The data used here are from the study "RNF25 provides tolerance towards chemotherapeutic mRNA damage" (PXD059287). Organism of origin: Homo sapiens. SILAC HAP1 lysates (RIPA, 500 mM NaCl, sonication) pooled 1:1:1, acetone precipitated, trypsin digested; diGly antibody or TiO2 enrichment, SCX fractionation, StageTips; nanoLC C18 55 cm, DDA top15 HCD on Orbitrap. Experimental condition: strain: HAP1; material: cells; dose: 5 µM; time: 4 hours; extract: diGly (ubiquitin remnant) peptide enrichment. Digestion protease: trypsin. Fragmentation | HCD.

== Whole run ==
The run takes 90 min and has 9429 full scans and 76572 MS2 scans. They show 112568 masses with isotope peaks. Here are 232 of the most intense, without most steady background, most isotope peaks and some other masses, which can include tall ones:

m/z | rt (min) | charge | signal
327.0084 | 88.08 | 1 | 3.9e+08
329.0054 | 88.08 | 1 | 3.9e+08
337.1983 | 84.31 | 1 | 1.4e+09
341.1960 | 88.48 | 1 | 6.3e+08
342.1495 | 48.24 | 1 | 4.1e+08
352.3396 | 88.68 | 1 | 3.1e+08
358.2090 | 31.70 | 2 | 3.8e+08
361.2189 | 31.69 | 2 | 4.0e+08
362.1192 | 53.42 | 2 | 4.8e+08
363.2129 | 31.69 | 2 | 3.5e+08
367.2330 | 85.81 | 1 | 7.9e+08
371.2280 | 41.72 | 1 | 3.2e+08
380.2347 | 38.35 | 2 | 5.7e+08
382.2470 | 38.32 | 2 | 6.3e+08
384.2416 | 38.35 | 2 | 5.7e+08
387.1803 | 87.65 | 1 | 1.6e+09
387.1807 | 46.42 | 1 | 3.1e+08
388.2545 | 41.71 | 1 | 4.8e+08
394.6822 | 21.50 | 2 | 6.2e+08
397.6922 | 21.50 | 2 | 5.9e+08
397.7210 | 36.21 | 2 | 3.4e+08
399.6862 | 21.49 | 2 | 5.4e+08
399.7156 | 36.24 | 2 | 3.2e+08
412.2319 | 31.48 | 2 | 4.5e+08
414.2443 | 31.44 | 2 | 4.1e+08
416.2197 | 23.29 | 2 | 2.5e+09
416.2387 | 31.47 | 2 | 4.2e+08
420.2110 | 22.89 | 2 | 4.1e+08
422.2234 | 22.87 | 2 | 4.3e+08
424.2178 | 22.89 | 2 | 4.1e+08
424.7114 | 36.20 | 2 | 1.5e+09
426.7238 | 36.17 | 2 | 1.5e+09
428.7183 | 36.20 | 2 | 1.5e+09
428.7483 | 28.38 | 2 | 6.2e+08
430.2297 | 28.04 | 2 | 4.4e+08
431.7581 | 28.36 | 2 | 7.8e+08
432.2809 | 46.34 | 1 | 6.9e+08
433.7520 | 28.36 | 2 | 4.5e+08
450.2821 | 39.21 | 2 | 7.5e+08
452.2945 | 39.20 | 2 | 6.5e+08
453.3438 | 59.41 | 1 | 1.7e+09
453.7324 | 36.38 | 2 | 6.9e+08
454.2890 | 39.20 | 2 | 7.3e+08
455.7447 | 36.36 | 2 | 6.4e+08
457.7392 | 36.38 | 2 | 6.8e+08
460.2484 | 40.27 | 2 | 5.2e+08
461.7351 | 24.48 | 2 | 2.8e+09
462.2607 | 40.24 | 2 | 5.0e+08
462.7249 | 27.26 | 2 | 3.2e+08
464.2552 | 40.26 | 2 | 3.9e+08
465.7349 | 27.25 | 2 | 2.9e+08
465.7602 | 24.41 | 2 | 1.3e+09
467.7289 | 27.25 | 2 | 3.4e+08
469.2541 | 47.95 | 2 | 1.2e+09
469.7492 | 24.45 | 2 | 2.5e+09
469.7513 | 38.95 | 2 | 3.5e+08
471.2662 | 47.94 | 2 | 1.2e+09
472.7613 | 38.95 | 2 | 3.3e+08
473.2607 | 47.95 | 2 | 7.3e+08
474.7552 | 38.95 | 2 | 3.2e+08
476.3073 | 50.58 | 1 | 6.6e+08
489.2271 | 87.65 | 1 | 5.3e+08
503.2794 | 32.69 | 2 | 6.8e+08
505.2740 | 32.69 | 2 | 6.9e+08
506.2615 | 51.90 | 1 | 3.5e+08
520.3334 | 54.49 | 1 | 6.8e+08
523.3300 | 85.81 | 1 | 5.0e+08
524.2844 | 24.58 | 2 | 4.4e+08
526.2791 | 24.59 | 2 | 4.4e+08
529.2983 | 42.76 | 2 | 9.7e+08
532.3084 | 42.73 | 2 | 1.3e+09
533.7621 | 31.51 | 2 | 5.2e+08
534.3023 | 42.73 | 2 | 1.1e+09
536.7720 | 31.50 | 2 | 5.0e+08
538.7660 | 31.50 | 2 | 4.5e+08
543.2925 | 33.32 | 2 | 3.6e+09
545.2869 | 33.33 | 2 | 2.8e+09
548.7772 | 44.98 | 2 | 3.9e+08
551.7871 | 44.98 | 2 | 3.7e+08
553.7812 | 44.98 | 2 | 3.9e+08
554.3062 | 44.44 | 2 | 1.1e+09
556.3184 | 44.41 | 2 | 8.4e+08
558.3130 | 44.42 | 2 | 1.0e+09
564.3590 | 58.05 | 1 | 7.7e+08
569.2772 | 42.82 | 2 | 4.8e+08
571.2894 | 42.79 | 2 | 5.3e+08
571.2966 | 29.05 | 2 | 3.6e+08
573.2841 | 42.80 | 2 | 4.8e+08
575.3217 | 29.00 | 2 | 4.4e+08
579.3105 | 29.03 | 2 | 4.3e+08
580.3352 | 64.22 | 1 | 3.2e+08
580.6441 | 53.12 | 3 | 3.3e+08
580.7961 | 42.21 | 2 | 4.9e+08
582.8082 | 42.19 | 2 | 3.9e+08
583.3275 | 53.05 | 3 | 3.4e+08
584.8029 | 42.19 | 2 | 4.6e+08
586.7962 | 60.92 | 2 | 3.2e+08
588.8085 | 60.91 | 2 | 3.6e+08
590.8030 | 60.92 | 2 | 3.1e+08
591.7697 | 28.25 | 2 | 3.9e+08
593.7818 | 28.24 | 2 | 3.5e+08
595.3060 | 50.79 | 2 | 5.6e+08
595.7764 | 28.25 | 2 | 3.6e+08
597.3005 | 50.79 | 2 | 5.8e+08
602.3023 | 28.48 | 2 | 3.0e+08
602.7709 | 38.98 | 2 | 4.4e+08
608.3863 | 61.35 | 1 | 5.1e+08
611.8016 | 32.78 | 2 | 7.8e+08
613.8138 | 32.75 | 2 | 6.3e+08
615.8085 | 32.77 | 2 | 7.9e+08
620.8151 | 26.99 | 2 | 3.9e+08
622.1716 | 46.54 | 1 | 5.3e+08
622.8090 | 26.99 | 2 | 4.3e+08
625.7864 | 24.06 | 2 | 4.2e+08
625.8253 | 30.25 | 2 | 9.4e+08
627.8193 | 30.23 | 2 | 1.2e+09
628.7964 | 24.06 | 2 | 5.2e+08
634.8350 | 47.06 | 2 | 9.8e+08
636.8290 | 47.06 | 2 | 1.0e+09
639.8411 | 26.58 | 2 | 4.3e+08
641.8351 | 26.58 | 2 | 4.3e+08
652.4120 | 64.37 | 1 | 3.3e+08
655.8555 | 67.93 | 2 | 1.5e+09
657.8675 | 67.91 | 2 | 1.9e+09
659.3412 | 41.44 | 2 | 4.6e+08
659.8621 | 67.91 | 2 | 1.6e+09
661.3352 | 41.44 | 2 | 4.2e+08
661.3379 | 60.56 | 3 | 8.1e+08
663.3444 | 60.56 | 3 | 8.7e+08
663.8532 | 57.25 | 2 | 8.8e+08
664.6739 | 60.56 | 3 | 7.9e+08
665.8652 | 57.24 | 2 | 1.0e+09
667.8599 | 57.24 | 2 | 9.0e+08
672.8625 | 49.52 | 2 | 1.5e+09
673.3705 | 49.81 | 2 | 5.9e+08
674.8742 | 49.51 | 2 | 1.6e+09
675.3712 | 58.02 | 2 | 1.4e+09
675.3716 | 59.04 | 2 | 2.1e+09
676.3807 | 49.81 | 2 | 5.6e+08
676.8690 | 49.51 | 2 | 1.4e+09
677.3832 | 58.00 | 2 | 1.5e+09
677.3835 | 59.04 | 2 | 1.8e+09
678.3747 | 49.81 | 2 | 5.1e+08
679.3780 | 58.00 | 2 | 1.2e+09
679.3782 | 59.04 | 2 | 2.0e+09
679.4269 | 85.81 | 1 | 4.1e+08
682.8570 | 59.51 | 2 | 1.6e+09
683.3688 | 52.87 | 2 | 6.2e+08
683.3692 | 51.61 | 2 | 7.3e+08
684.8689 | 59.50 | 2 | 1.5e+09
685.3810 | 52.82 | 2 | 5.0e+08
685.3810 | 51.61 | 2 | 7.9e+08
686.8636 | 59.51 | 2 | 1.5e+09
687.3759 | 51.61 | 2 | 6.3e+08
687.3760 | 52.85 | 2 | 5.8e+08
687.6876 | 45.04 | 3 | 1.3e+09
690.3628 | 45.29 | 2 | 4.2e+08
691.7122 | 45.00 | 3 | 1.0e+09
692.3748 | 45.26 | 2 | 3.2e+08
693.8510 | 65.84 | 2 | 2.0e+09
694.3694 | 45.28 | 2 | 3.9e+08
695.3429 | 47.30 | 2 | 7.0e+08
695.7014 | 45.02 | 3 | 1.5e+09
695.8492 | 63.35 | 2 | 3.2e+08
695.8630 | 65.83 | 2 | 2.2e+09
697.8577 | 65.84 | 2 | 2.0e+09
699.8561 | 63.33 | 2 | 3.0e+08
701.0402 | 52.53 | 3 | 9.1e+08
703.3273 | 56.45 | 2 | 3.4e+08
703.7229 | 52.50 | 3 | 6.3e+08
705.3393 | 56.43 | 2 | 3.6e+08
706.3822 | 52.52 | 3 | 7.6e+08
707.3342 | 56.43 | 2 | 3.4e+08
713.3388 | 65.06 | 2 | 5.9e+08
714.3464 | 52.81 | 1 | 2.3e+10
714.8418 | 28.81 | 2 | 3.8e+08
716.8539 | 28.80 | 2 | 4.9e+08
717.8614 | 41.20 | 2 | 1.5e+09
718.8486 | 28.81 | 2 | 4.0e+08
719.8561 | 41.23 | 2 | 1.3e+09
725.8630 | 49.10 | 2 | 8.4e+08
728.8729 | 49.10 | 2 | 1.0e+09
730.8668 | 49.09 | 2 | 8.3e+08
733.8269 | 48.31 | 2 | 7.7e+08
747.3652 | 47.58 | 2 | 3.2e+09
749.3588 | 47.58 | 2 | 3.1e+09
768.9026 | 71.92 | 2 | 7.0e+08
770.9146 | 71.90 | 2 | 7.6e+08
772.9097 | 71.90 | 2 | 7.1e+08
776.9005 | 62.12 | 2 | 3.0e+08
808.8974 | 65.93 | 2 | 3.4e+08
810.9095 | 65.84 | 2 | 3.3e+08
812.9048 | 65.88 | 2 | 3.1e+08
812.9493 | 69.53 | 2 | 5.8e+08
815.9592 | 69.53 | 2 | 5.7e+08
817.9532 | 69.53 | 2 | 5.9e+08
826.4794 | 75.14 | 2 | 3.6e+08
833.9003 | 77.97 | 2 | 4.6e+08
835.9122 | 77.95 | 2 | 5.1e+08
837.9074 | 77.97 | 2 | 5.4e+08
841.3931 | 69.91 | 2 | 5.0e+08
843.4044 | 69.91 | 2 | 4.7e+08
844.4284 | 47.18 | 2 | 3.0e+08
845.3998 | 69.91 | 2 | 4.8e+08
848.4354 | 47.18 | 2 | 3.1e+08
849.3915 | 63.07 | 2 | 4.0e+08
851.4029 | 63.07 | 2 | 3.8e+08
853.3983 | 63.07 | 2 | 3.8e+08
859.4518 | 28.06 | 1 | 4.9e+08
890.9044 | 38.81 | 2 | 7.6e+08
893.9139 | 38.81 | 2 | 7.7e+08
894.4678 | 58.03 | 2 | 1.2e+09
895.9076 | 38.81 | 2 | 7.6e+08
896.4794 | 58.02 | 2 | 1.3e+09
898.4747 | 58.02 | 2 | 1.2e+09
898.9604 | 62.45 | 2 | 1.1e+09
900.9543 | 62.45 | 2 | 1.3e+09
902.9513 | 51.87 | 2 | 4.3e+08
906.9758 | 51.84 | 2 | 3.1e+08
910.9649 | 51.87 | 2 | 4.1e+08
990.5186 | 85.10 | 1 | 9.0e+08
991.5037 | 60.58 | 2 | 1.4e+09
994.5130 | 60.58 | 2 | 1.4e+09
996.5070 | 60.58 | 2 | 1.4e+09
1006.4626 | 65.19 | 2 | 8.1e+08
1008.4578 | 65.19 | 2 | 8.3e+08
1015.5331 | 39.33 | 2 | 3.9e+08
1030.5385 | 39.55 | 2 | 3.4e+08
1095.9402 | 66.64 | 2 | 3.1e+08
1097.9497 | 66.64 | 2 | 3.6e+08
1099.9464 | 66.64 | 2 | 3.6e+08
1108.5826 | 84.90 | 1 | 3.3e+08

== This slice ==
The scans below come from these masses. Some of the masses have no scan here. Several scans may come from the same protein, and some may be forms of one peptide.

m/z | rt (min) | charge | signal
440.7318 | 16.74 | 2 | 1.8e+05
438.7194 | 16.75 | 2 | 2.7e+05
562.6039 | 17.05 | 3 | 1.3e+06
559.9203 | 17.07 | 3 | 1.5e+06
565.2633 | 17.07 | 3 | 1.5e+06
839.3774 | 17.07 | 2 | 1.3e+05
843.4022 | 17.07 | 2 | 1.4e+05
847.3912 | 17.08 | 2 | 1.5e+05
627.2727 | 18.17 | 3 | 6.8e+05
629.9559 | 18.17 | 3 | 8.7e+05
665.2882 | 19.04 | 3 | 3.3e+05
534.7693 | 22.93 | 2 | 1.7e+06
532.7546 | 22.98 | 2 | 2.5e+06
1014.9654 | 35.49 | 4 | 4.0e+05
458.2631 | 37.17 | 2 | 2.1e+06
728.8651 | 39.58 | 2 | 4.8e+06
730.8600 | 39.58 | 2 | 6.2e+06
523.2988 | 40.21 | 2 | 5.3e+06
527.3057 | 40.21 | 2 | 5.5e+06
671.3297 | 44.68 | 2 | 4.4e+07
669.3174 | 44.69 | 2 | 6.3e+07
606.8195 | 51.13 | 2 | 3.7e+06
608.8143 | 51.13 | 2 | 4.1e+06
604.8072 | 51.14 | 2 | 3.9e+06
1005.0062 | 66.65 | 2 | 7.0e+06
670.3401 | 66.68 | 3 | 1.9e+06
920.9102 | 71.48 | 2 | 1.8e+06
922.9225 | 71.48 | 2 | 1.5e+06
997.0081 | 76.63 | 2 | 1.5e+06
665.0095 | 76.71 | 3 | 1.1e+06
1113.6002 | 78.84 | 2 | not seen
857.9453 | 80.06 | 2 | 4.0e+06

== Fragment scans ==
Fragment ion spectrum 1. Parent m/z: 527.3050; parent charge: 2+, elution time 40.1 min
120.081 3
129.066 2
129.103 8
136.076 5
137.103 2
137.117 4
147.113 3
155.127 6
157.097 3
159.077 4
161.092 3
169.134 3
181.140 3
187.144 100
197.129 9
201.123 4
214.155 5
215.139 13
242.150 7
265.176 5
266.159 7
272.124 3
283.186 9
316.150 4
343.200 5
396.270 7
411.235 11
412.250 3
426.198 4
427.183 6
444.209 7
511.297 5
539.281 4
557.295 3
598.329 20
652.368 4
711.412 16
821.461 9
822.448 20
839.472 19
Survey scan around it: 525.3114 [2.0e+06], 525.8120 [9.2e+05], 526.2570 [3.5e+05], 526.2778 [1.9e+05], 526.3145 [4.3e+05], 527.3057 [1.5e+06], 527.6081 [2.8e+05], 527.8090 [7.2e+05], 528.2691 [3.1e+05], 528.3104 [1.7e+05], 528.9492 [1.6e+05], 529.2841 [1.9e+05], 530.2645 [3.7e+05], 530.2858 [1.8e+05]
Peptide: TIQISDIQK(+8.01)
Certainty: 99%
Explained peaks: y1 (155.127), y2 (283.186), y3 (396.270), y4 (511.297), y5 (598.329), y6 (711.412), y7 (839.472), b2 (215.139), b3 (343.200), y1-18 (137.117), y2-18 (265.176), y2-17 (266.159), y7-18 (821.461), y7-17 (822.448), y7-18^2 (411.235), b2-18 (197.129), a2 (187.144), internal-IS (201.123), internal-IQ-28 (214.155), internal-IQ (242.150), internal-ISD (316.150), internal-QISD (444.209)

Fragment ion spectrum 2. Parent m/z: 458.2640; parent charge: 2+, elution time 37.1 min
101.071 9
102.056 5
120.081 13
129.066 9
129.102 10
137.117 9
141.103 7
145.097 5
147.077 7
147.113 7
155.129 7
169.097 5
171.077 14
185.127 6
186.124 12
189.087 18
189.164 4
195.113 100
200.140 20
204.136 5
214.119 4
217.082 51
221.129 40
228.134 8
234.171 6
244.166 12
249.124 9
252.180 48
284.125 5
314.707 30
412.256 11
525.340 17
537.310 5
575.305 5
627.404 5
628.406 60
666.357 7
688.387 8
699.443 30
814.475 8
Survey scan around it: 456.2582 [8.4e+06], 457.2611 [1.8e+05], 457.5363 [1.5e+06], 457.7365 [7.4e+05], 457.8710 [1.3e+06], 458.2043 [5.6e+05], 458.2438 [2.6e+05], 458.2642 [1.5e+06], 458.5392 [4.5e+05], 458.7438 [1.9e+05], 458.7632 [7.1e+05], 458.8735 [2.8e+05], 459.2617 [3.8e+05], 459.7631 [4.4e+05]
Peptide: NIILEEGK
Certainty: 65%
Competing matches: other [35%]
Explained peaks: y1 (147.113), y2 (204.136), y5 (575.305), y6 (688.387), b2 (228.134), y1-18 (129.102), y2-18 (186.124), a2 (200.140), E immonium (102.056)

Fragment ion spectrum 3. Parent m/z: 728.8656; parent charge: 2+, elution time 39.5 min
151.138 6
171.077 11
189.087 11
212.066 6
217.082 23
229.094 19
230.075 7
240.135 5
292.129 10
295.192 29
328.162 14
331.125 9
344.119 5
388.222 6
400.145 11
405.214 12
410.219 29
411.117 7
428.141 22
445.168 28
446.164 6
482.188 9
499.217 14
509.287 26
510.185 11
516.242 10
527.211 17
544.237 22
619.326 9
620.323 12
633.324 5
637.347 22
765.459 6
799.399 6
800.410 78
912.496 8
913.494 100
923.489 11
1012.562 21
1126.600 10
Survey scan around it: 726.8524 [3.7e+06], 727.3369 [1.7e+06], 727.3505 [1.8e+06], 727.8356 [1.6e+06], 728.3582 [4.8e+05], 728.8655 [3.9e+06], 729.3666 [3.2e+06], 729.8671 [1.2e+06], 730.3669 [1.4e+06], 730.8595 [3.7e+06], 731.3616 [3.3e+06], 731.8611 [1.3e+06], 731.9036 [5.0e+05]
Peptide: TDNNVIYQVDGSK(+4.03)
Certainty: 99%
Explained peaks: y1 (151.138), y3 (295.192), y4 (410.219), y5 (509.287), y6 (637.347), y7 (800.410), y8 (913.494), y9 (1012.562), y10 (1126.600), b2 (217.082), b3 (331.125), b4 (445.168), b5 (544.237), y6-17 (620.323), b4-17 (428.141), b5-17 (527.211), a2 (189.087), a5 (516.242), internal-NN (229.094), internal-DN (230.075), internal-YQ (292.129), internal-NNV (328.162), internal-DNN (344.119), internal-IYQ (405.214)

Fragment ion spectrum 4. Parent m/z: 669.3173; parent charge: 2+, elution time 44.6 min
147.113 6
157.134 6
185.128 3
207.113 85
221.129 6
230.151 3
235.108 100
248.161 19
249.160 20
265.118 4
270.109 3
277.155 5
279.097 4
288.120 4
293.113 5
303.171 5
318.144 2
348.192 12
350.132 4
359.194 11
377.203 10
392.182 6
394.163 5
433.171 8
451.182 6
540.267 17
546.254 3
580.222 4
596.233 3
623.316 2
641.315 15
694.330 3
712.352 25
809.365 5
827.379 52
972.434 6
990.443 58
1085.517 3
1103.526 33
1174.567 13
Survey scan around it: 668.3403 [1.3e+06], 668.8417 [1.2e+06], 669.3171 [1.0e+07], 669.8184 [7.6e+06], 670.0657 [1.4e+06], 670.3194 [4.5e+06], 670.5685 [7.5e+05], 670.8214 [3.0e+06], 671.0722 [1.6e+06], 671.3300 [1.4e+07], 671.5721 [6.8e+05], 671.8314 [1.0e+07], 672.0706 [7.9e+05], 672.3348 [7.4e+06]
Peptide: YALYDATYETK
Certainty: 99%
Explained peaks: y1 (147.113), y2 (248.161), y3 (377.203), y4 (540.267), y5 (641.315), y6 (712.352), y7 (827.379), y8 (990.443), y9 (1103.526), y10 (1174.567), b2 (235.108), b3 (348.192), y2-18 (230.151), y3-18 (359.194), y7-18 (809.365), y8-18 (972.434), y9-18 (1085.517), a2 (207.113), internal-AL-28 (157.134), internal-AL (185.128), internal-LY-28 (249.160), internal-TY (265.118), internal-DAT-18 (270.109), internal-LY (277.155), internal-YD (279.097), internal-DAT (288.120), internal-YE (293.113), internal-YDA (350.132), internal-LYD (392.182), internal-TYE (394.163), internal-YDAT (451.182)

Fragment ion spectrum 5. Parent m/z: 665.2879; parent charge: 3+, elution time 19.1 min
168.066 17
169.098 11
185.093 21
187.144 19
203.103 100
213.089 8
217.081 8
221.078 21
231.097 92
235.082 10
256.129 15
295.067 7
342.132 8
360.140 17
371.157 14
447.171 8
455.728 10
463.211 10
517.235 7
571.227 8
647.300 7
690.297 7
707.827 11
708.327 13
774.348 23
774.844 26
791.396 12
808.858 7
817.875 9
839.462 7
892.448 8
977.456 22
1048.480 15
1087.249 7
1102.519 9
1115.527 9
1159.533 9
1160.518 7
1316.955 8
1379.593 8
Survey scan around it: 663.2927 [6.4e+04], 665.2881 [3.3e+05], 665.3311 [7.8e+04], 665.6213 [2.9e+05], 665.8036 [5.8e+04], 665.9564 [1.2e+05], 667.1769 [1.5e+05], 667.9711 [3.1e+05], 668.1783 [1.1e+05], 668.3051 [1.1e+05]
Peptide: TEESPASDEAGEKEAK(+114.04)SD
Certainty: 95%
Explained peaks: y2 (221.078), y3 (463.211), y6 (791.396), y8 (977.456), y9 (1048.480), y12 (1379.593), y12^2 (690.297), y14^2 (774.348), y15^2 (817.875), b2 (231.097), b3 (360.140), b4 (447.171), y4-17 (517.235), y10-18 (1159.533), y10-17 (1160.518), y15-18^2 (808.858), b2-18 (213.089), b3-18 (342.132), a2 (203.103), internal-PA (169.098), internal-SP (185.093), internal-ES (217.081), internal-SPA (256.129), internal-PASD (371.157), y14^2 M+1 (774.844)

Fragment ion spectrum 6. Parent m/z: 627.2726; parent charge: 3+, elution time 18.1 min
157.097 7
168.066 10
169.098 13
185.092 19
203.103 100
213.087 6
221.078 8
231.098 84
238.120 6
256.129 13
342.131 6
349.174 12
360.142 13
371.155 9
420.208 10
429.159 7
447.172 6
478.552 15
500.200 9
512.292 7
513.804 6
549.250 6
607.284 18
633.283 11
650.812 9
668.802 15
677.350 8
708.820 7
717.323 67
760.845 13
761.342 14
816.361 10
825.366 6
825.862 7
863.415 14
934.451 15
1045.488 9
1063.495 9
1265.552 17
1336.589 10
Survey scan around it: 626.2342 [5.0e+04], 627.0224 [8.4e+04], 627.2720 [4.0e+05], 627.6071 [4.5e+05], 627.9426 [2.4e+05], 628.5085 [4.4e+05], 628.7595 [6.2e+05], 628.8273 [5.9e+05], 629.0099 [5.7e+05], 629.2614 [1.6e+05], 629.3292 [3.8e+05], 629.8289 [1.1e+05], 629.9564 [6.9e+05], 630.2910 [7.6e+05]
Compared with scan 5, the neutral mass is about 114.05 Da lighter. Recurring here: that scan's b2, b3, b4 and y2. Shifted by that mass: that scan's y3 to 349.174, y6 to 677.350, y8 to 863.415, y9 to 934.451, y12 to 1265.552.
Peptide: TEESPASDEAGEKEAKSD
Certainty: 99%
Explained peaks: y2 (221.078), y3 (349.174), y4 (420.208), y5 (549.250), y6 (677.350), y8 (863.415), y9 (934.451), y10 (1063.495), y12 (1265.552), y12^2 (633.283), y13 (1336.589), y13^2 (668.802), y14^2 (717.323), y15^2 (760.845), y16^2 (825.366), b2 (231.098), b3 (360.142), b4 (447.172), y10-18 (1045.488), y14-17^2 (708.820), y16-18^2 (816.361), b2-18 (213.087), b3-18 (342.131), b4-18 (429.159), a2 (203.103), internal-SP-28 (157.097), internal-PA (169.098), internal-SP (185.092), internal-SPA-18 (238.120), internal-SPA (256.129), internal-PASD (371.155), internal-PASDE (500.200), y15^2 M+1 (761.342), y16^2 M+1 (825.862)

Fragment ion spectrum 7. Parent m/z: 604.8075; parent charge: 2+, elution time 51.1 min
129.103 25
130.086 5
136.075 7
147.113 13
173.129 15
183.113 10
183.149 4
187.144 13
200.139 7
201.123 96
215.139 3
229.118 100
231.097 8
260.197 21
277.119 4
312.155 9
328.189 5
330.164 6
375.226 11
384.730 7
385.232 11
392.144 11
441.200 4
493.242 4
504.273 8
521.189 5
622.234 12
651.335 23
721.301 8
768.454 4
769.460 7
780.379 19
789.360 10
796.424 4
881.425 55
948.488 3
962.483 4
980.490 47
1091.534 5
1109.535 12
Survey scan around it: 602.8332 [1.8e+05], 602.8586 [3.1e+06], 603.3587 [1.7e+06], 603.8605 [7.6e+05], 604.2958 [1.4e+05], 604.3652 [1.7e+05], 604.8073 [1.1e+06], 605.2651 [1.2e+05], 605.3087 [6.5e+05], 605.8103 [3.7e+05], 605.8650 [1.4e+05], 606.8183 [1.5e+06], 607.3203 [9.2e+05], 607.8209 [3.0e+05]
Peptide: VEVTEFEDIK
Certainty: 99%
Explained peaks: y1 (147.113), y2 (260.197), y3 (375.226), y5 (651.335), y6 (780.379), y7 (881.425), y8 (980.490), y9 (1109.535), b2 (229.118), b3 (328.189), y1-18 (129.103), y1-17 (130.086), y8-18 (962.483), y9-18 (1091.534), a2 (201.123), internal-TE (231.097), internal-EF (277.119), internal-EVT-18 (312.155), internal-EVT (330.164), internal-FED (392.144), internal-EFED (521.189)

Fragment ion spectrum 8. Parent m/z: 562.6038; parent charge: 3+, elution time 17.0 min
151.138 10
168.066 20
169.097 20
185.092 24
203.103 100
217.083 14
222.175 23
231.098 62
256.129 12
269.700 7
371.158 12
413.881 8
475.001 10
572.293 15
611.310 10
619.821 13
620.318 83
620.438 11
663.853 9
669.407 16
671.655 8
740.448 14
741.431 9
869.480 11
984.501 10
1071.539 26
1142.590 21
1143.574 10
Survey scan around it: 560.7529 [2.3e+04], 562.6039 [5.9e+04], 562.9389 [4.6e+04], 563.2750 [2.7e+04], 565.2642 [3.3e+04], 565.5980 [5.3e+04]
Against scan 6, this peptide measures about 194.01 Da lighter. Shared peaks include that scan's b2. Shifted by that mass: scan 6's y8 to 669.407 (y6 here), y9 to 740.448 (y7 here), y10 to 869.480 (y8 here), y12 to 1071.539 (y10 here), y13 to 1142.590 (y11 here).
Peptide: TEESPASDEAGEK(+4.03)EAK(+4.03)
Certainty: 99%
Explained peaks: y1 (151.138), y2 (222.175), y6 (669.407), y7 (740.448), y8 (869.480), y9 (984.501), y10 (1071.539), y11 (1142.590), y12^2 (620.318), b2 (231.098), y12-18^2 (611.310), a2 (203.103), internal-PA (169.097), internal-SP (185.092), internal-ES (217.083), internal-SPA (256.129), internal-PASD (371.158)

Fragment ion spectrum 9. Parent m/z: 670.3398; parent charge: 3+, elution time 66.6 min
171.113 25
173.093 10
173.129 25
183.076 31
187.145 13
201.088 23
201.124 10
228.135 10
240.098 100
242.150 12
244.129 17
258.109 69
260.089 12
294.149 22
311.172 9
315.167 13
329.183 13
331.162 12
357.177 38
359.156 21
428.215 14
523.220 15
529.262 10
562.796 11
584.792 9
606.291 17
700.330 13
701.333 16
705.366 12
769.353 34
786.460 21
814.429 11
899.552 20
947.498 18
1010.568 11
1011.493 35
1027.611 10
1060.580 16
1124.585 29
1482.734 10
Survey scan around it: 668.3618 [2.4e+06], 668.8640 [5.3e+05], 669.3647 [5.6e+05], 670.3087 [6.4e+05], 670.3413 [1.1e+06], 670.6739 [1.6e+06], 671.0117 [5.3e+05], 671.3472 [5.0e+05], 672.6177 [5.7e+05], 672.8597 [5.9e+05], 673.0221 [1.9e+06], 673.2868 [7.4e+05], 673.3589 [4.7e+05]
Peptide: (+42.01)-ASGVAVSDGVIK(+114.04)VFNDM(+15.99)K
Certainty: 99%
Explained peaks: y2 (294.149), y4 (523.220), y6 (769.353), y7 (1011.493), y8 (1124.585), y8^2 (562.796), y12 (1482.734), b2 (201.088), b3 (258.109), b4 (357.177), b5 (428.215), y5-64 (606.291), y7-64 (947.498), y8-64 (1060.580), b2-18 (183.076), b3-18 (240.098), a2 (173.093), a4 (329.183), internal-VA (171.113), internal-GVA (228.135), internal-SGV (244.129), internal-SDG (260.089), internal-SGVA (315.167), internal-VSDG (359.156)

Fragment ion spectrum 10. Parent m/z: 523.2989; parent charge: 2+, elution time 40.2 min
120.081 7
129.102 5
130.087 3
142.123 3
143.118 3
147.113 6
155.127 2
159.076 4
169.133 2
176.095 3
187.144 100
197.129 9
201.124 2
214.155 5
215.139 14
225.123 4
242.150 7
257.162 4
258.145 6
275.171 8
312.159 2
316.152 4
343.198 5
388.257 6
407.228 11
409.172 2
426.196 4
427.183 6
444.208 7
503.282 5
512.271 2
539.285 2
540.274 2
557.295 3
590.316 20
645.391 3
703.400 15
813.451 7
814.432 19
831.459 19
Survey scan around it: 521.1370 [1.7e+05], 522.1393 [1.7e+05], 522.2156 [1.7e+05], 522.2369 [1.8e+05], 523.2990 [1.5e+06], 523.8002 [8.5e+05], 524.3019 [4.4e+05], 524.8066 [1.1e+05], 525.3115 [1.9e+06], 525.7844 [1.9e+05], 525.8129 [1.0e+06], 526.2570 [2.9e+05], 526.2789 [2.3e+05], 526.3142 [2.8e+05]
Compared with scan 1, the neutral mass is about 8.01 Da lighter. Recurring here: scan 1's b2 and b3. Moved by the same mass: scan 1's y1 to 147.113, y2 to 275.171, y3 to 388.257, y4 to 503.282, y5 to 590.316.
Peptide: TIQISDIQK
Certainty: 99%
Explained peaks: y1 (147.113), y2 (275.171), y3 (388.257), y4 (503.282), y5 (590.316), y6 (703.400), y7 (831.459), b2 (215.139), b3 (343.198), y1-18 (129.102), y1-17 (130.087), y2-18 (257.162), y2-17 (258.145), y7-18 (813.451), y7-17 (814.432), y7-18^2 (407.228), b2-18 (197.129), a2 (187.144), internal-IS (201.124), internal-IQ-28 (214.155), internal-IQ (242.150), internal-ISD (316.152), internal-QISD (444.208)

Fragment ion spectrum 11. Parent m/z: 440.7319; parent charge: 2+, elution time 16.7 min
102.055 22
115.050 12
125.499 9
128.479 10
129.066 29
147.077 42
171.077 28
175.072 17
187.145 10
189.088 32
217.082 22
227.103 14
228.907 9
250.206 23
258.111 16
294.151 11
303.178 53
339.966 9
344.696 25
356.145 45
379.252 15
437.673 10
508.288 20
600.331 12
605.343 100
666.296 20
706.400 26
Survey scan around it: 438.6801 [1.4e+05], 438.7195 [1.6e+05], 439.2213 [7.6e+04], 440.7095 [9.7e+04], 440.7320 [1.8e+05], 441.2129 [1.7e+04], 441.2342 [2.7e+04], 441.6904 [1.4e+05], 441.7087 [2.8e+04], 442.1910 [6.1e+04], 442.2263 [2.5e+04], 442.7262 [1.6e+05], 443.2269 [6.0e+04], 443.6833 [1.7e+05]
Peptide: SSTPEEVK(+4.03)
Certainty: 99%
Explained peaks: y2 (250.206), y3 (379.252), y4 (508.288), y5 (605.343), y5^2 (303.178), y6 (706.400), b2 (175.072), y6-18^2 (344.696), b3-18 (258.111), a2 (147.077), internal-ST-18 (171.077), internal-ST (189.088), internal-PE (227.103), internal-PEE (356.145), E immonium (102.055)

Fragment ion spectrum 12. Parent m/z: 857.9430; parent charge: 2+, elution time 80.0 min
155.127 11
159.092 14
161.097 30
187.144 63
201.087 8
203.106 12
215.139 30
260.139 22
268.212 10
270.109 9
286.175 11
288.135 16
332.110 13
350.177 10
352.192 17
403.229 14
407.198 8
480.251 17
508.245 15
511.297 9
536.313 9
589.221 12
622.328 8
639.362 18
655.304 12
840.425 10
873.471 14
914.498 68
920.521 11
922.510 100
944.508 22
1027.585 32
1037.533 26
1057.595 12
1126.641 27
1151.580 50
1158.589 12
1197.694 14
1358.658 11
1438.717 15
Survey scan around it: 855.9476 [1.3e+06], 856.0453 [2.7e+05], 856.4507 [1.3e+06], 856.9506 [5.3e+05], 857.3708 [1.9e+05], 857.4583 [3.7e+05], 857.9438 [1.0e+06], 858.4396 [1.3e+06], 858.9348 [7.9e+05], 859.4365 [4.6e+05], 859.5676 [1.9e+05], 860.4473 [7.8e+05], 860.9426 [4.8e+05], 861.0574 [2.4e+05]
Peptide: TDDWAVLPLAGDYLR(+10.01)
Certainty: 80%
Competing matches: other [20%]
Explained peaks: y8 (914.498), y9 (1027.585), y10 (1126.641), y11 (1197.694), b3 (332.110), b5 (589.221), W immonium (159.092)

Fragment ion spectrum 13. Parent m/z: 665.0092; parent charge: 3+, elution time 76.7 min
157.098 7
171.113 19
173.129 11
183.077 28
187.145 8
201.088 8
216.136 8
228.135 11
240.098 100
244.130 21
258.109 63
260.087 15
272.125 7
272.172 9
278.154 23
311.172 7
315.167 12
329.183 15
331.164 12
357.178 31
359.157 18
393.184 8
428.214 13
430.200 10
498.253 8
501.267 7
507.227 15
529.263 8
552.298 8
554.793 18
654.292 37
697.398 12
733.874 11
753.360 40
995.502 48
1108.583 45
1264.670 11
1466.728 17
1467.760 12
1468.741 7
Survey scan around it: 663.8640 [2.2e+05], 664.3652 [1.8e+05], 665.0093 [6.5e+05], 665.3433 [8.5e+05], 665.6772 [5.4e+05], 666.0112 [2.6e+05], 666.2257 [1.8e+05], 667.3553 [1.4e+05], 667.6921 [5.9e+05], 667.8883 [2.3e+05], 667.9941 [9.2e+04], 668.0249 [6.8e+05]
Compared with scan 9, this peptide measures about 15.99 Da lighter. The peaks in common include scan 9's b2, b3, b4 and b5. Moved by the same mass: scan 9's y2 to 278.154, y4 to 507.227, y6 to 753.360, y7 to 995.502, y8 to 1108.583.
Peptide: (+42.01)-ASGVAVSDGVIK(+114.04)VFNDMK
Certainty: 99%
Explained peaks: y2 (278.154), y3 (393.184), y4 (507.227), y5 (654.292), y6 (753.360), y7 (995.502), y7^2 (498.253), y8 (1108.583), y8^2 (554.793), y10 (1264.670), y12 (1466.728), y12^2 (733.874), b2 (201.088), b3 (258.109), b4 (357.178), b5 (428.214), b2-18 (183.077), b3-18 (240.098), a4 (329.183), internal-GV (157.098), internal-VA (171.113), internal-GVA (228.135), internal-SGV (244.130), internal-SDG (260.087), internal-DGV (272.125), internal-SGVA (315.167), internal-VSDG (359.157)

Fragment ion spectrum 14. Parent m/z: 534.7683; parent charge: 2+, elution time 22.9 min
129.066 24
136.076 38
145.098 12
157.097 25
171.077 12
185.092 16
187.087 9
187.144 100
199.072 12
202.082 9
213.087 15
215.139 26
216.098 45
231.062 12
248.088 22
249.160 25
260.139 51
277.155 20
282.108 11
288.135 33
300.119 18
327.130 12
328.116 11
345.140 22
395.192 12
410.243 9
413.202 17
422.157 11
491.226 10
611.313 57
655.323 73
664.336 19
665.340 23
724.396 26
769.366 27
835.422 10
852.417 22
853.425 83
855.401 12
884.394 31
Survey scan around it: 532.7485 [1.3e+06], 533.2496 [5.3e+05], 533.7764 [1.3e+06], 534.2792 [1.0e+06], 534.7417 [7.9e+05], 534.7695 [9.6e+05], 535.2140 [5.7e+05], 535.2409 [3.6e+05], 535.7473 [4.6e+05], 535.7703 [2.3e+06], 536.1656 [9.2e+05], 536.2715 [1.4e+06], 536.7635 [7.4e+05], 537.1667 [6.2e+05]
Peptide: TNEISNMQK(+4.03)
Certainty: 99%
Explained peaks: y5 (611.313), y6 (724.396), b2 (216.098), b3 (345.140), y7-18 (835.422), b2-17 (199.072), b3-18 (327.130), b3-17 (328.116)

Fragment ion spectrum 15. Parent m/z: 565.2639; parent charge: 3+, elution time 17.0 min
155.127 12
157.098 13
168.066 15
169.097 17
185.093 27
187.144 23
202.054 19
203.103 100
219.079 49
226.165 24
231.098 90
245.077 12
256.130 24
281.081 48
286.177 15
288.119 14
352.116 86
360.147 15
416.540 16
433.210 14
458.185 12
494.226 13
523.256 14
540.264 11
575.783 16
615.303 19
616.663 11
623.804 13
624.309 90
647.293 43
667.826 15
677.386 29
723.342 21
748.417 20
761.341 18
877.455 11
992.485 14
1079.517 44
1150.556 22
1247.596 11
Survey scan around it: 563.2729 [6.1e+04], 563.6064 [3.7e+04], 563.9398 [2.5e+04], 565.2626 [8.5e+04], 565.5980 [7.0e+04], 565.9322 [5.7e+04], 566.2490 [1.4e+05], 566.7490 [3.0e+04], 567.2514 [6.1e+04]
Relative to scan 8, this peptide measures about 7.98 Da heavier. Shared peaks include that scan's b2. Shifted by that mass: scan 8's y6 to 677.386, y7 to 748.417, y8 to 877.455, y9 to 992.485, y10 to 1079.517.
Peptide: TEESPASDEAGEK(+8.01)EAK(+8.01)
Certainty: 99%
Explained peaks: y1 (155.127), y2 (226.165), y6 (677.386), y7 (748.417), y8 (877.455), y9 (992.485), y10 (1079.517), y10^2 (540.264), y11 (1150.556), y11^2 (575.783), y12 (1247.596), y12^2 (624.309), y13^2 (667.826), b2 (231.098), y12-18^2 (615.303), y14-18^2 (723.342), a2 (203.103), internal-SP-28 (157.098), internal-PA (169.097), internal-SP (185.093), internal-DE (245.077), internal-SPA (256.130)

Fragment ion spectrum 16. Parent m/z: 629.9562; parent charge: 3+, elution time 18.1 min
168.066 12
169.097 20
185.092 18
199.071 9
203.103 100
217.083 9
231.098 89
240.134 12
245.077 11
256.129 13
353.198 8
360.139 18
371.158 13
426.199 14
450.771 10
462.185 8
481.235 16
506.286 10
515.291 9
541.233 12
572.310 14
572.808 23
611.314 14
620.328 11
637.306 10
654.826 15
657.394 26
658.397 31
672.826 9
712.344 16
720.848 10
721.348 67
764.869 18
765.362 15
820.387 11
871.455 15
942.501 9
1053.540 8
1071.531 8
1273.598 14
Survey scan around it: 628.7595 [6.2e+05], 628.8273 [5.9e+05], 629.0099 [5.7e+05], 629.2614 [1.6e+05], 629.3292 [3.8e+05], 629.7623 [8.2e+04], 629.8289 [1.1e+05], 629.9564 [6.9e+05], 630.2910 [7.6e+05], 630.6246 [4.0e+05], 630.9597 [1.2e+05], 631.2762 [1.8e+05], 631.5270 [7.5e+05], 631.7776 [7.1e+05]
Against scan 6, this peptide measures about 8.05 Da heavier. Recurring here: scan 6's b2 and b3. Shifted by that mass, divided by the ion's charge: scan 6's y8 to 871.455, y9 to 942.501, y10 to 1071.531, y12 to 1273.598, y12^2 to 637.306.
Peptide: TEESPASDEAGEK(+4.03)EAK(+4.03)SD
Certainty: 99%
Explained peaks: y3 (353.198), y8 (871.455), y9 (942.501), y10 (1071.531), y12 (1273.598), y12^2 (637.306), y13^2 (672.826), y14^2 (721.348), y15^2 (764.869), b2 (231.098), b3 (360.139), y10-18 (1053.540), y14-18^2 (712.344), y16-18^2 (820.387), a2 (203.103), internal-PA (169.097), internal-SP (185.092), internal-ES-18 (199.071), internal-ES (217.083), internal-DE (245.077), internal-SPA (256.129), internal-PASD (371.158)

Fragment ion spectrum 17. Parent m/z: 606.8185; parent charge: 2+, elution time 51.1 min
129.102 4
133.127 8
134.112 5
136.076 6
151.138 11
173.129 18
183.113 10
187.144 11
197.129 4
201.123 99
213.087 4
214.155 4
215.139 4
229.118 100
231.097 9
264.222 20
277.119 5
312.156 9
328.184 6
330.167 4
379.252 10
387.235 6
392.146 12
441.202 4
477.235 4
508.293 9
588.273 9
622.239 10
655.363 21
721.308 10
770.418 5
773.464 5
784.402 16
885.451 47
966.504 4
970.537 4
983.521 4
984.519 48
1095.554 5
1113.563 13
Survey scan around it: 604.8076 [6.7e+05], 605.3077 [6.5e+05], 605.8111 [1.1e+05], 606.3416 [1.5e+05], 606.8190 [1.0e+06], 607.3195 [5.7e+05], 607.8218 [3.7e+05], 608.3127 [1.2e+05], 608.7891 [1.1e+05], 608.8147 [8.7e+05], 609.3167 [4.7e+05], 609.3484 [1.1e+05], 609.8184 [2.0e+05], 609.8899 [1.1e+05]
Relative to scan 7, this peptide measures about 4.02 Da heavier. Shared peaks include scan 7's b2 and b3. Moved by the same mass: that scan's y1 to 151.138, y2 to 264.222, y3 to 379.252, y5 to 655.363, y6 to 784.402.
Peptide: VEVTEFEDIK(+4.03)
Certainty: 99%
Explained peaks: y1 (151.138), y2 (264.222), y3 (379.252), y4 (508.293), y5 (655.363), y6 (784.402), y7 (885.451), y8 (984.519), y9 (1113.563), b2 (229.118), b3 (328.184), y1-18 (133.127), y1-17 (134.112), y8-18 (966.504), y9-18 (1095.554), a2 (201.123), internal-TE-18 (213.087), internal-TE (231.097), internal-EF (277.119), internal-EVT-18 (312.156), internal-EVT (330.167), internal-FED (392.146), internal-VTEF (477.235)

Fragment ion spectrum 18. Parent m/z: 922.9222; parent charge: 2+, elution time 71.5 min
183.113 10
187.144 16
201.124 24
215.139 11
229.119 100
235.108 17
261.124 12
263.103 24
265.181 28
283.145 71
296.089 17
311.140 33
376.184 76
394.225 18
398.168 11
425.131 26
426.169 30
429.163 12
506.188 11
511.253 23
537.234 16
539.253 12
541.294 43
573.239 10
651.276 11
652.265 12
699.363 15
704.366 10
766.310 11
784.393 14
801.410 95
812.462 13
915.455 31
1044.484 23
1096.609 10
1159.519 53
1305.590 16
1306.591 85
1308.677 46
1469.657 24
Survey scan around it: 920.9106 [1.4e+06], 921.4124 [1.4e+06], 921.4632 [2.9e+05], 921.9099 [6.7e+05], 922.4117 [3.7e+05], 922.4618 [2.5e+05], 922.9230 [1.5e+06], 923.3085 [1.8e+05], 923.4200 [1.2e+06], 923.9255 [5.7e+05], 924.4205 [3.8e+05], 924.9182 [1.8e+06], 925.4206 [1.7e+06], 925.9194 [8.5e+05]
Peptide: IDFYFDENPYFENK(+4.03)
Certainty: 99%
Explained peaks: y2 (265.181), y3 (394.225), y4 (541.294), y6 (801.410), y7 (915.455), y9 (1159.519), y10 (1306.591), y11 (1469.657), b2 (229.119), b3 (376.184), b4 (539.253), a2 (201.124), a4 (511.253), internal-DF-28 (235.108), internal-PY (261.124), internal-DF (263.103), internal-FY-28 (283.145), internal-FY (311.140), internal-DFY (426.169), internal-FDEN (506.188), internal-PYFE (537.234), internal-DFYF (573.239), internal-PYFEN (651.276)

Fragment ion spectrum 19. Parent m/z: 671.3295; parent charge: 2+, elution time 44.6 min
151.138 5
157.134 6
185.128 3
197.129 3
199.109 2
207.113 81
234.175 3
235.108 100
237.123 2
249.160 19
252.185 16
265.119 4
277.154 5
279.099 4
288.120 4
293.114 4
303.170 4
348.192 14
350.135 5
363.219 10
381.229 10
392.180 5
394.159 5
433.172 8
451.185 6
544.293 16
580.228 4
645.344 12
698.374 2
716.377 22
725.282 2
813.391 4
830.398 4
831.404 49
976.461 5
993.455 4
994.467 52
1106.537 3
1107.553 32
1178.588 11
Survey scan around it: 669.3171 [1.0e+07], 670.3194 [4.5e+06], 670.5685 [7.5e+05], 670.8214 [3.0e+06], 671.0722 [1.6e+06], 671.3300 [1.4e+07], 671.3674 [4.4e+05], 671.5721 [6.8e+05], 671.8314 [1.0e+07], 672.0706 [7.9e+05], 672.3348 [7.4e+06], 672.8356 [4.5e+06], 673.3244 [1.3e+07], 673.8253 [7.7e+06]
Relative to scan 4, this peptide measures about 4.02 Da heavier. Recurring here: that scan's b2 and b3. Moved by the same mass: that scan's y1 to 151.138, y2 to 252.185, y3 to 381.229, y4 to 544.293, y5 to 645.344.
Peptide: YALYDATYETK(+4.03)
Certainty: 99%
Explained peaks: y1 (151.138), y2 (252.185), y3 (381.229), y4 (544.293), y5 (645.344), y6 (716.377), y7 (831.404), y8 (994.467), y9 (1107.553), y10 (1178.588), b2 (235.108), b3 (348.192), y2-18 (234.175), y3-18 (363.219), y7-18 (813.391), y8-18 (976.461), a2 (207.113), internal-AL-28 (157.134), internal-AL (185.128), internal-TY-28 (237.123), internal-LY-28 (249.160), internal-TY (265.119), internal-LY (277.154), internal-YD (279.099), internal-DAT (288.120), internal-YE (293.114), internal-YDA (350.135), internal-LYD (392.180), internal-TYE (394.159), internal-YDAT (451.185)

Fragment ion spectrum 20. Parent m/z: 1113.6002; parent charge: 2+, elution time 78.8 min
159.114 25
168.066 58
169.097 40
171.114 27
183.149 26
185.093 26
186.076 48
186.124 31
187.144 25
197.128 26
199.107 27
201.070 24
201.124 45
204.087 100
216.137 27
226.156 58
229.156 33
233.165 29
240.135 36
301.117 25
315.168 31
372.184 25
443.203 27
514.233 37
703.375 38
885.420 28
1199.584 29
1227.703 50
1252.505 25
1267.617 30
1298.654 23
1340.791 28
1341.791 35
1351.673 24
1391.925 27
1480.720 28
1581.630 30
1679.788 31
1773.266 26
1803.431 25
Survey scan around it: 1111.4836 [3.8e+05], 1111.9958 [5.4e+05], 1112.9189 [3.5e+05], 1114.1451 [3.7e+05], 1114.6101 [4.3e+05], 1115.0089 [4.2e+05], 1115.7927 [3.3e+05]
Peptide: C[+125.0477]TLAEK[+114.0429]LGGSAVISLEGKPL with an M+1 precursor
Certainty: 70%
Competing matches: other [30%]
Explained peaks: y2 (229.156), y13 (1227.703), y14 (1340.791), b3 (443.203), b4 (514.233), b6 (885.420), b10 (1199.584), b12-18 (1351.673), a1 (201.070), internal-EGK (315.168), y14 M+1 (1341.791)

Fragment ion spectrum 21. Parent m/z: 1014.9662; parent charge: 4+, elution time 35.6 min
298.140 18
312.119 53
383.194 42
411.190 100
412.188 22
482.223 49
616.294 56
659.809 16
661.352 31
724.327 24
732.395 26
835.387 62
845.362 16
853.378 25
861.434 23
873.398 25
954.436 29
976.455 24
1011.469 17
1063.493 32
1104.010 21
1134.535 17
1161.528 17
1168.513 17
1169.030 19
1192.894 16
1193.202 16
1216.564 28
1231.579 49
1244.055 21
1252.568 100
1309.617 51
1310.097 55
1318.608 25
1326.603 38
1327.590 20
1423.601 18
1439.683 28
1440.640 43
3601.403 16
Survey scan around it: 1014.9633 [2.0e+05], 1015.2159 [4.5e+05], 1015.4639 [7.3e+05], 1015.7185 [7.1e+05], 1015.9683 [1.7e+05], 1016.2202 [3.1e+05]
Peptide: (-17.03)-QAEVANQETK(+114.04)EDLPAENGETKTEESPASDEAGEKEAK
Certainty: 85%
Competing matches: (-17.03)-QAEVANQETKEDLPAENGETK(+114.04)TEESPASDEAGEKEAK [15%]
These differ only in where the modification sits.
Explained peaks under the best match: y6 (661.352), y7 (732.395), y8 (861.434), y9 (976.455), y10 (1063.493), y11 (1134.535), y12 (1231.579), y12^2 (616.294), y13 (1318.608), y13^2 (659.809), y21^2 (1104.010), y22^2 (1168.513), y24^2 (1252.568), y24^3 (835.387), y27^3 (954.436), b3 (312.119), b4 (411.190), b5 (482.223), b7 (724.327), b8 (853.378), b12 (1440.640), b18^2 (1011.469), y24-17^2 (1244.055), b12-17 (1423.601), a4 (383.194), internal-PAE (298.140)

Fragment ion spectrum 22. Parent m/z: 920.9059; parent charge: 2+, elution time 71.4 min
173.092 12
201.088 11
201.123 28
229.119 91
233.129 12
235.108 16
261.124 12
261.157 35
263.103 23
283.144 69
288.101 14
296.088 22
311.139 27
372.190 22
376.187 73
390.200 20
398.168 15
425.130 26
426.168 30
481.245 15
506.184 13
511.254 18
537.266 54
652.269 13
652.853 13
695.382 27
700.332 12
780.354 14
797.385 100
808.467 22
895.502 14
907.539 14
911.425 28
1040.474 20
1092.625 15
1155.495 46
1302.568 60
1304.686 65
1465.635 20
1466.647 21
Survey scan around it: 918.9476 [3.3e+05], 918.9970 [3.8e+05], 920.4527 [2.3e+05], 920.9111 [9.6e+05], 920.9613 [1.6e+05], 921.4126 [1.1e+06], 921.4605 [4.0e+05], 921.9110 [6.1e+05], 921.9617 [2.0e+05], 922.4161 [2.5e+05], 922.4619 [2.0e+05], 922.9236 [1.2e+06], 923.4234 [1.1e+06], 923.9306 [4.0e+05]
Against scan 18, this peptide measures about 4.03 Da lighter. Recurring here: that scan's b2 and b3. Shifted by that mass: scan 18's y2 to 261.157, y3 to 390.200, y4 to 537.266, y6 to 797.385, y7 to 911.425.
Peptide: IDFYFDENPYFENK
Certainty: 99%
Explained peaks: y2 (261.157), y3 (390.200), y4 (537.266), y5 (700.332), y6 (797.385), y7 (911.425), y8 (1040.474), y9 (1155.495), y10 (1302.568), y11 (1465.635), b2 (229.119), b3 (376.187), y3-18 (372.190), y6-17 (780.354), a2 (201.123), internal-PY-28 (233.129), internal-DF-28 (235.108), internal-PY (261.124), internal-DF (263.103), internal-FY-28 (283.144), internal-FY (311.139), internal-DFY (426.168), y11 M+1 (1466.647)

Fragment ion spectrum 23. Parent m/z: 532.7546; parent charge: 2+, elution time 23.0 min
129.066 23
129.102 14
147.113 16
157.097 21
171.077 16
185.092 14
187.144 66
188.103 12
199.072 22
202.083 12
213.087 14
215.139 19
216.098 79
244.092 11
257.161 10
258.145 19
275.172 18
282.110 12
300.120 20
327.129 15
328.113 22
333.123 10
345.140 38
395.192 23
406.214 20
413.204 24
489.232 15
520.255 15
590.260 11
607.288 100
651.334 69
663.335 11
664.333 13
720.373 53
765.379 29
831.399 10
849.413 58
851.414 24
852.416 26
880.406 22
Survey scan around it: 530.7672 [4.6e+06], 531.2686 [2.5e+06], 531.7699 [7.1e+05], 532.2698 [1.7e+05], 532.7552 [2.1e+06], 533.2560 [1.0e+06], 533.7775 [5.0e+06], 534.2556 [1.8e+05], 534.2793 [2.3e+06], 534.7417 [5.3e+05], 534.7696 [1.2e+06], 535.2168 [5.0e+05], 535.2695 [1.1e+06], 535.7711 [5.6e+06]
Against scan 14, this peptide measures about 4.03 Da lighter. The peaks in common include that scan's b2 and b3. Shifted by that mass: that scan's y5 to 607.288, y6 to 720.373.
Peptide: TNEISNMQK
Certainty: 99%
Explained peaks: y1 (147.113), y2 (275.172), y3 (406.214), y4 (520.255), y5 (607.288), y6 (720.373), y7 (849.413), b2 (216.098), b3 (345.140), y1-18 (129.102), y2-18 (257.161), y2-17 (258.145), y5-17 (590.260), y7-18 (831.399), b2-17 (199.072), b3-18 (327.129), b3-17 (328.113), a2 (188.103), internal-SN (202.083), internal-NE (244.092), internal-SNM (333.123)

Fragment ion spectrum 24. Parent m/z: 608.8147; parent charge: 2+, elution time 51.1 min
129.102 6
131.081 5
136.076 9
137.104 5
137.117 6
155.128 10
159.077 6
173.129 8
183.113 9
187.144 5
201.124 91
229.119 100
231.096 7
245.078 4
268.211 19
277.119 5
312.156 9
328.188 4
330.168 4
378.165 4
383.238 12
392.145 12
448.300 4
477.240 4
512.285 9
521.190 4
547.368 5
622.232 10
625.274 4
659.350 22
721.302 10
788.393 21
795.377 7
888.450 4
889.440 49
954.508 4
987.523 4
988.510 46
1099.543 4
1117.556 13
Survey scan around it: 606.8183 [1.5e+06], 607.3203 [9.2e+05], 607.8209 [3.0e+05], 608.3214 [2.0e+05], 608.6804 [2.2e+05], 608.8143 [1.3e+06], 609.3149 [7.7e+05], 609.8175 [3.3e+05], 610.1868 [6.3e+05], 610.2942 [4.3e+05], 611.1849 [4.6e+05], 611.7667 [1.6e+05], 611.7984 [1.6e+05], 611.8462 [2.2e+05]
Compared with scan 7, this peptide measures about 8.01 Da heavier. The peaks in common include that scan's b2 and b3. Moved by the same mass: that scan's y1 to 155.128, y2 to 268.211, y3 to 383.238, y5 to 659.350, y6 to 788.393.
Peptide: VEVTEFEDIK(+8.01)
Certainty: 99%
Explained peaks: y1 (155.128), y2 (268.211), y3 (383.238), y4 (512.285), y5 (659.350), y6 (788.393), y7 (889.440), y8 (988.510), y9 (1117.556), b2 (229.119), b3 (328.188), y1-18 (137.117), y9-18 (1099.543), a2 (201.124), internal-TE (231.096), internal-ED (245.078), internal-EF (277.119), internal-EVT-18 (312.156), internal-EVT (330.168), internal-TEF (378.165), internal-FED (392.145), internal-EFED (521.190)

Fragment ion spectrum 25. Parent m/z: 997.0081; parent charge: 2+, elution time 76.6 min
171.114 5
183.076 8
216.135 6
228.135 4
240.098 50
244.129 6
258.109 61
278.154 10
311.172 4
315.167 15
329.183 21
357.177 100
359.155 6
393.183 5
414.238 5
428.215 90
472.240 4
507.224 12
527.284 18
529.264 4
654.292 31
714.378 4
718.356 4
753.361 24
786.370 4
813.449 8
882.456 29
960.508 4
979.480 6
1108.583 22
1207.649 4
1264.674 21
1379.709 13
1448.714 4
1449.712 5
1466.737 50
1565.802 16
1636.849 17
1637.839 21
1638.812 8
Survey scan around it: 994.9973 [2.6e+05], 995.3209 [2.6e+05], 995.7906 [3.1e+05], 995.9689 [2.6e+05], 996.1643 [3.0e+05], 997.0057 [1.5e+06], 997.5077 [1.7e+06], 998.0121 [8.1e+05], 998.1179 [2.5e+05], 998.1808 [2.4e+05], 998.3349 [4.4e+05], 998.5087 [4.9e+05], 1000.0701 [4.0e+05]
Same neutral mass as scan 13, in a different charge state and at about the same time. Shared peaks include scan 13's y2, y3, y4, y5, y6, y8, y10 and y12.
Peptide: (+42.01)-ASGVAVSDGVIK(+114.04)VFNDMK
Certainty: 99%
Explained peaks: y2 (278.154), y3 (393.183), y4 (507.224), y5 (654.292), y6 (753.361), y8 (1108.583), y9 (1207.649), y10 (1264.674), y11 (1379.709), y12 (1466.737), y13 (1565.802), y14 (1636.849), b3 (258.109), b4 (357.177), b5 (428.215), b6 (527.284), b9 (786.370), y12-18 (1448.714), y12-17 (1449.712), b2-18 (183.076), b3-18 (240.098), a4 (329.183), internal-VA (171.114), internal-GVA (228.135), internal-SGV (244.129), internal-SGVA (315.167), internal-VSDG (359.155), y14 M+1 (1637.839)

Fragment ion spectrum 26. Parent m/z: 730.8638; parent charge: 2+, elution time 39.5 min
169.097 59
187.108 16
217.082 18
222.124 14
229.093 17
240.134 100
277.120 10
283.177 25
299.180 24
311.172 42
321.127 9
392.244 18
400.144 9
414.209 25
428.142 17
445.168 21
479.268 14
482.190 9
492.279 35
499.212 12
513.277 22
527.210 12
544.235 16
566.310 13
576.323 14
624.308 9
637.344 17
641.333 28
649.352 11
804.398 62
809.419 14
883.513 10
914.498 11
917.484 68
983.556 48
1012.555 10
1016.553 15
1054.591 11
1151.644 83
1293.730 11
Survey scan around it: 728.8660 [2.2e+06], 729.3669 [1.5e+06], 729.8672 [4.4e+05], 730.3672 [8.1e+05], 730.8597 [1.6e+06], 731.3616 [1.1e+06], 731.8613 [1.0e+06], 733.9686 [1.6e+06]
Against scan 3, the neutral mass is about 4.00 Da heavier. The peaks in common include that scan's b2, b4 and b5. Moved by the same mass: that scan's y3 to 299.180, y4 to 414.209, y5 to 513.277, y6 to 641.333, y7 to 804.398.
Peptide: TDNNVIYQVDGSK(+8.01)
Certainty: 99%
Explained peaks: y3 (299.180), y4 (414.209), y5 (513.277), y6 (641.333), y7 (804.398), y8 (917.484), y9 (1016.553), b2 (217.082), b4 (445.168), b5 (544.235), y6-17 (624.308), b4-17 (428.142), b5-17 (527.210)

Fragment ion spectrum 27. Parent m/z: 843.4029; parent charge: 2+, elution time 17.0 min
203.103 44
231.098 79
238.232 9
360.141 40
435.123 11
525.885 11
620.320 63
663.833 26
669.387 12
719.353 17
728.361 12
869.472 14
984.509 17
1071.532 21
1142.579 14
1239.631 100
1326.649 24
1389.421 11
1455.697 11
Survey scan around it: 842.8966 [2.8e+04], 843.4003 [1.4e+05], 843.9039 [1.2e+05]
Same neutral mass as scan 8, in a different charge state and at about the same time. Shared peaks include scan 8's b2, y8, y9, y10, y11 and y12^2.
Peptide: TEESPASDEAGEK(+4.03)EAK(+4.03)
Certainty: 90%
Explained peaks: y8 (869.472), y9 (984.509), y10 (1071.532), y11 (1142.579), y12 (1239.631), y12^2 (620.320), y13 (1326.649), y13^2 (663.833), y14 (1455.697), y14^2 (728.361), b2 (231.098), b3 (360.141), y14-18^2 (719.353), a2 (203.103)

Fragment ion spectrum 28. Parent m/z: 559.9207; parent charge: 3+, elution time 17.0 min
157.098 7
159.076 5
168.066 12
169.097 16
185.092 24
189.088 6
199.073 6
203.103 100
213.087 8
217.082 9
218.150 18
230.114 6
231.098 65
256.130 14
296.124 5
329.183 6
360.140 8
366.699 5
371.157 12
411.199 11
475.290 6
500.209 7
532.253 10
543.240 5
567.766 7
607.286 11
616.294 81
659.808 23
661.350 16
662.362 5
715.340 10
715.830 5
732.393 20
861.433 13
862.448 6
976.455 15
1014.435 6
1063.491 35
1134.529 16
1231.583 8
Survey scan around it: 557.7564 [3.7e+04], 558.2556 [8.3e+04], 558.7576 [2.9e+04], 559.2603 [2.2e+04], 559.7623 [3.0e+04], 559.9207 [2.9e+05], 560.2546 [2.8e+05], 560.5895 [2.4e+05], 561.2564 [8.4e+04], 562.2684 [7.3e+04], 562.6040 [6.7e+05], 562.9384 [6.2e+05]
Compared with scan 8, this peptide measures about 8.05 Da lighter. Shared peaks include that scan's b2. Shifted by that mass: scan 8's y6 to 661.350, y7 to 732.393, y8 to 861.433, y9 to 976.455, y10 to 1063.491.
Peptide: TEESPASDEAGEKEAK
Certainty: 99%
Explained peaks: y2 (218.150), y4 (475.290), y6 (661.350), y7 (732.393), y7^2 (366.699), y8 (861.433), y9 (976.455), y10 (1063.491), y10^2 (532.253), y11 (1134.529), y11^2 (567.766), y12 (1231.583), y12^2 (616.294), y13^2 (659.808), b2 (231.098), b3 (360.140), y3-18 (329.183), y12-18^2 (607.286), b2-18 (213.087), a2 (203.103), internal-SP-28 (157.098), internal-AS (159.076), internal-PA (169.097), internal-SP (185.092), internal-ES-28 (189.088), internal-ES-18 (199.073), internal-ES (217.082), internal-SPA (256.130), internal-PASD (371.157)

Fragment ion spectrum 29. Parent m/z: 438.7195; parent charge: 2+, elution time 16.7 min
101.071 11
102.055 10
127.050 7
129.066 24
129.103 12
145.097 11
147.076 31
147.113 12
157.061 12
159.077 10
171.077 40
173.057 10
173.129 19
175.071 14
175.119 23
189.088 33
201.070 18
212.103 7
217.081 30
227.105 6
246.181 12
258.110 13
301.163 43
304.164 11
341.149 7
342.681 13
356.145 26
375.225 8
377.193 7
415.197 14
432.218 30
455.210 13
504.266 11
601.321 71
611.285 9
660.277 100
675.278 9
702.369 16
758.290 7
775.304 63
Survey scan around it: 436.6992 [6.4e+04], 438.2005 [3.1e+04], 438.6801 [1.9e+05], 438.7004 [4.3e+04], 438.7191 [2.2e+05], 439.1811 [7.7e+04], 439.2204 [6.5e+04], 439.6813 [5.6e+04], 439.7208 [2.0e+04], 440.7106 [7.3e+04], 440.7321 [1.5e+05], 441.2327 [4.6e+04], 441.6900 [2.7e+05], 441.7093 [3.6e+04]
Compared with scan 11, the neutral mass is about 4.02 Da lighter. The peaks in common include scan 11's b2. Shifted by that mass, divided by the ion's charge: that scan's y2 to 246.181, y3 to 375.225, y4 to 504.266, y5 to 601.321, y5^2 to 301.163.
Peptide: SSTPEEVK
Certainty: 99%
Explained peaks: y1 (147.113), y2 (246.181), y3 (375.225), y4 (504.266), y5 (601.321), y5^2 (301.163), y6 (702.369), b2 (175.071), y1-18 (129.103), y6-18^2 (342.681), b2-18 (157.061), b3-18 (258.110), a2 (147.076), internal-PEE (356.145), E immonium (102.055)

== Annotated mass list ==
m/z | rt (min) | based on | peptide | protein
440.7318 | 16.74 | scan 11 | SSTPEEVK(+4.03) | CFL1
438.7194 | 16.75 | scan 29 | SSTPEEVK | CFL1
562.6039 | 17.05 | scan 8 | TEESPASDEAGEK(+4.03)EAK(+4.03) | HMGN1
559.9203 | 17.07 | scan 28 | TEESPASDEAGEKEAK | HMGN1
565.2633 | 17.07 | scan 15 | TEESPASDEAGEK(+8.01)EAK(+8.01) | HMGN1
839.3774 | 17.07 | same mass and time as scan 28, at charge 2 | TEESPASDEAGEKEAK | HMGN1
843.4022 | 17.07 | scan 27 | TEESPASDEAGEK(+4.03)EAK(+4.03) | HMGN1
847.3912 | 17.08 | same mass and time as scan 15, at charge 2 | TEESPASDEAGEK(+8.01)EAK(+8.01) | HMGN1
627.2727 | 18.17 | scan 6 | TEESPASDEAGEKEAKSD | HMGN1
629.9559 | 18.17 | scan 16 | TEESPASDEAGEK(+4.03)EAK(+4.03)SD | HMGN1
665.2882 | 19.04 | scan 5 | TEESPASDEAGEKEAK(+114.04)SD | HMGN1
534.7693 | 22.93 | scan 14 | TNEISNMQK(+4.03) | CENPE
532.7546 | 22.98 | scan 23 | TNEISNMQK | CENPE
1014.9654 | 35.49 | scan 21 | (-17.03)-QAEVANQETK(+114.04)EDLPAENGETKTEESPASDEAGEKEAK (site uncertain) | HMGN1
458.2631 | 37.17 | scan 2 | NIILEEGK (uncertain) | CFL1, if the peptide is right
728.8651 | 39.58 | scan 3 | TDNNVIYQVDGSK(+4.03) | CENPE
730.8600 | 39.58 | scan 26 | TDNNVIYQVDGSK(+8.01) | CENPE
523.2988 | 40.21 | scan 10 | TIQISDIQK | CENPE
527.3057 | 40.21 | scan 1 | TIQISDIQK(+8.01) | CENPE
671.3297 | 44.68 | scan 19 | YALYDATYETK(+4.03) | CFL1 (or a close relative)
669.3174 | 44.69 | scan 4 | YALYDATYETK | CFL1 (or a close relative)
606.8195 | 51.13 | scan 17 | VEVTEFEDIK(+4.03) | SET (or a close relative)
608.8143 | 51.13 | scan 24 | VEVTEFEDIK(+8.01) | SET (or a close relative)
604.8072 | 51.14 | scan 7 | VEVTEFEDIK | SET (or a close relative)
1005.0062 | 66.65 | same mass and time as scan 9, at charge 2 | (+42.01)-ASGVAVSDGVIK(+114.04)VFNDM(+15.99)K | CFL1
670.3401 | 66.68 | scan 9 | (+42.01)-ASGVAVSDGVIK(+114.04)VFNDM(+15.99)K | CFL1
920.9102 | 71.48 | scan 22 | IDFYFDENPYFENK | SET (or a close relative)
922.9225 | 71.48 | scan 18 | IDFYFDENPYFENK(+4.03) | SET (or a close relative)
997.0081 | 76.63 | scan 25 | (+42.01)-ASGVAVSDGVIK(+114.04)VFNDMK | CFL1
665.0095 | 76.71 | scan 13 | (+42.01)-ASGVAVSDGVIK(+114.04)VFNDMK | CFL1
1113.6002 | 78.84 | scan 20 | C[+125.0477]TLAEK[+114.0429]LGGSAVISLEGKPL with an M+1 precursor (uncertain) | CFL1, if the peptide is right
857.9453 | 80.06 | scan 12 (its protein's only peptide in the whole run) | TDDWAVLPLAGDYLR(+10.01) (uncertain) | AP5B1, if the peptide is right (rests on one peptide)

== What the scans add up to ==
- Scans 1, 3, 10, 14, 23 and 26: 3 peptides of Centromere-associated protein E (CENPE, Q02224). These scans cover residues 33-45, 1748-1756 and 1951-1959 of its 2701 residues.
- Scans 4, 9, 11, 13, 19, 25 and 29: 3 peptides of Cofilin-1 (CFL1, P23528). These scans cover residues 2-19, 23-30 and 82-92 of its 166 residues. 1 of the peptides could also come from a close relative. Scans 2 and 20 may belong here too.
- Scans 5, 6, 8, 15, 16, 21, 27 and 28: 3 peptides of Non-histone chromosomal protein HMG-14 (HMGN1, P05114). These scans cover residues 62-100 of its 100 residues.
- Scans 7, 17, 18, 22 and 24: 2 peptides of Isoform 2 of Protein SET (SET, Q01105-2). These scans cover residues 110-119 and 124-137 of its 277 residues. Each could also come from a close relative.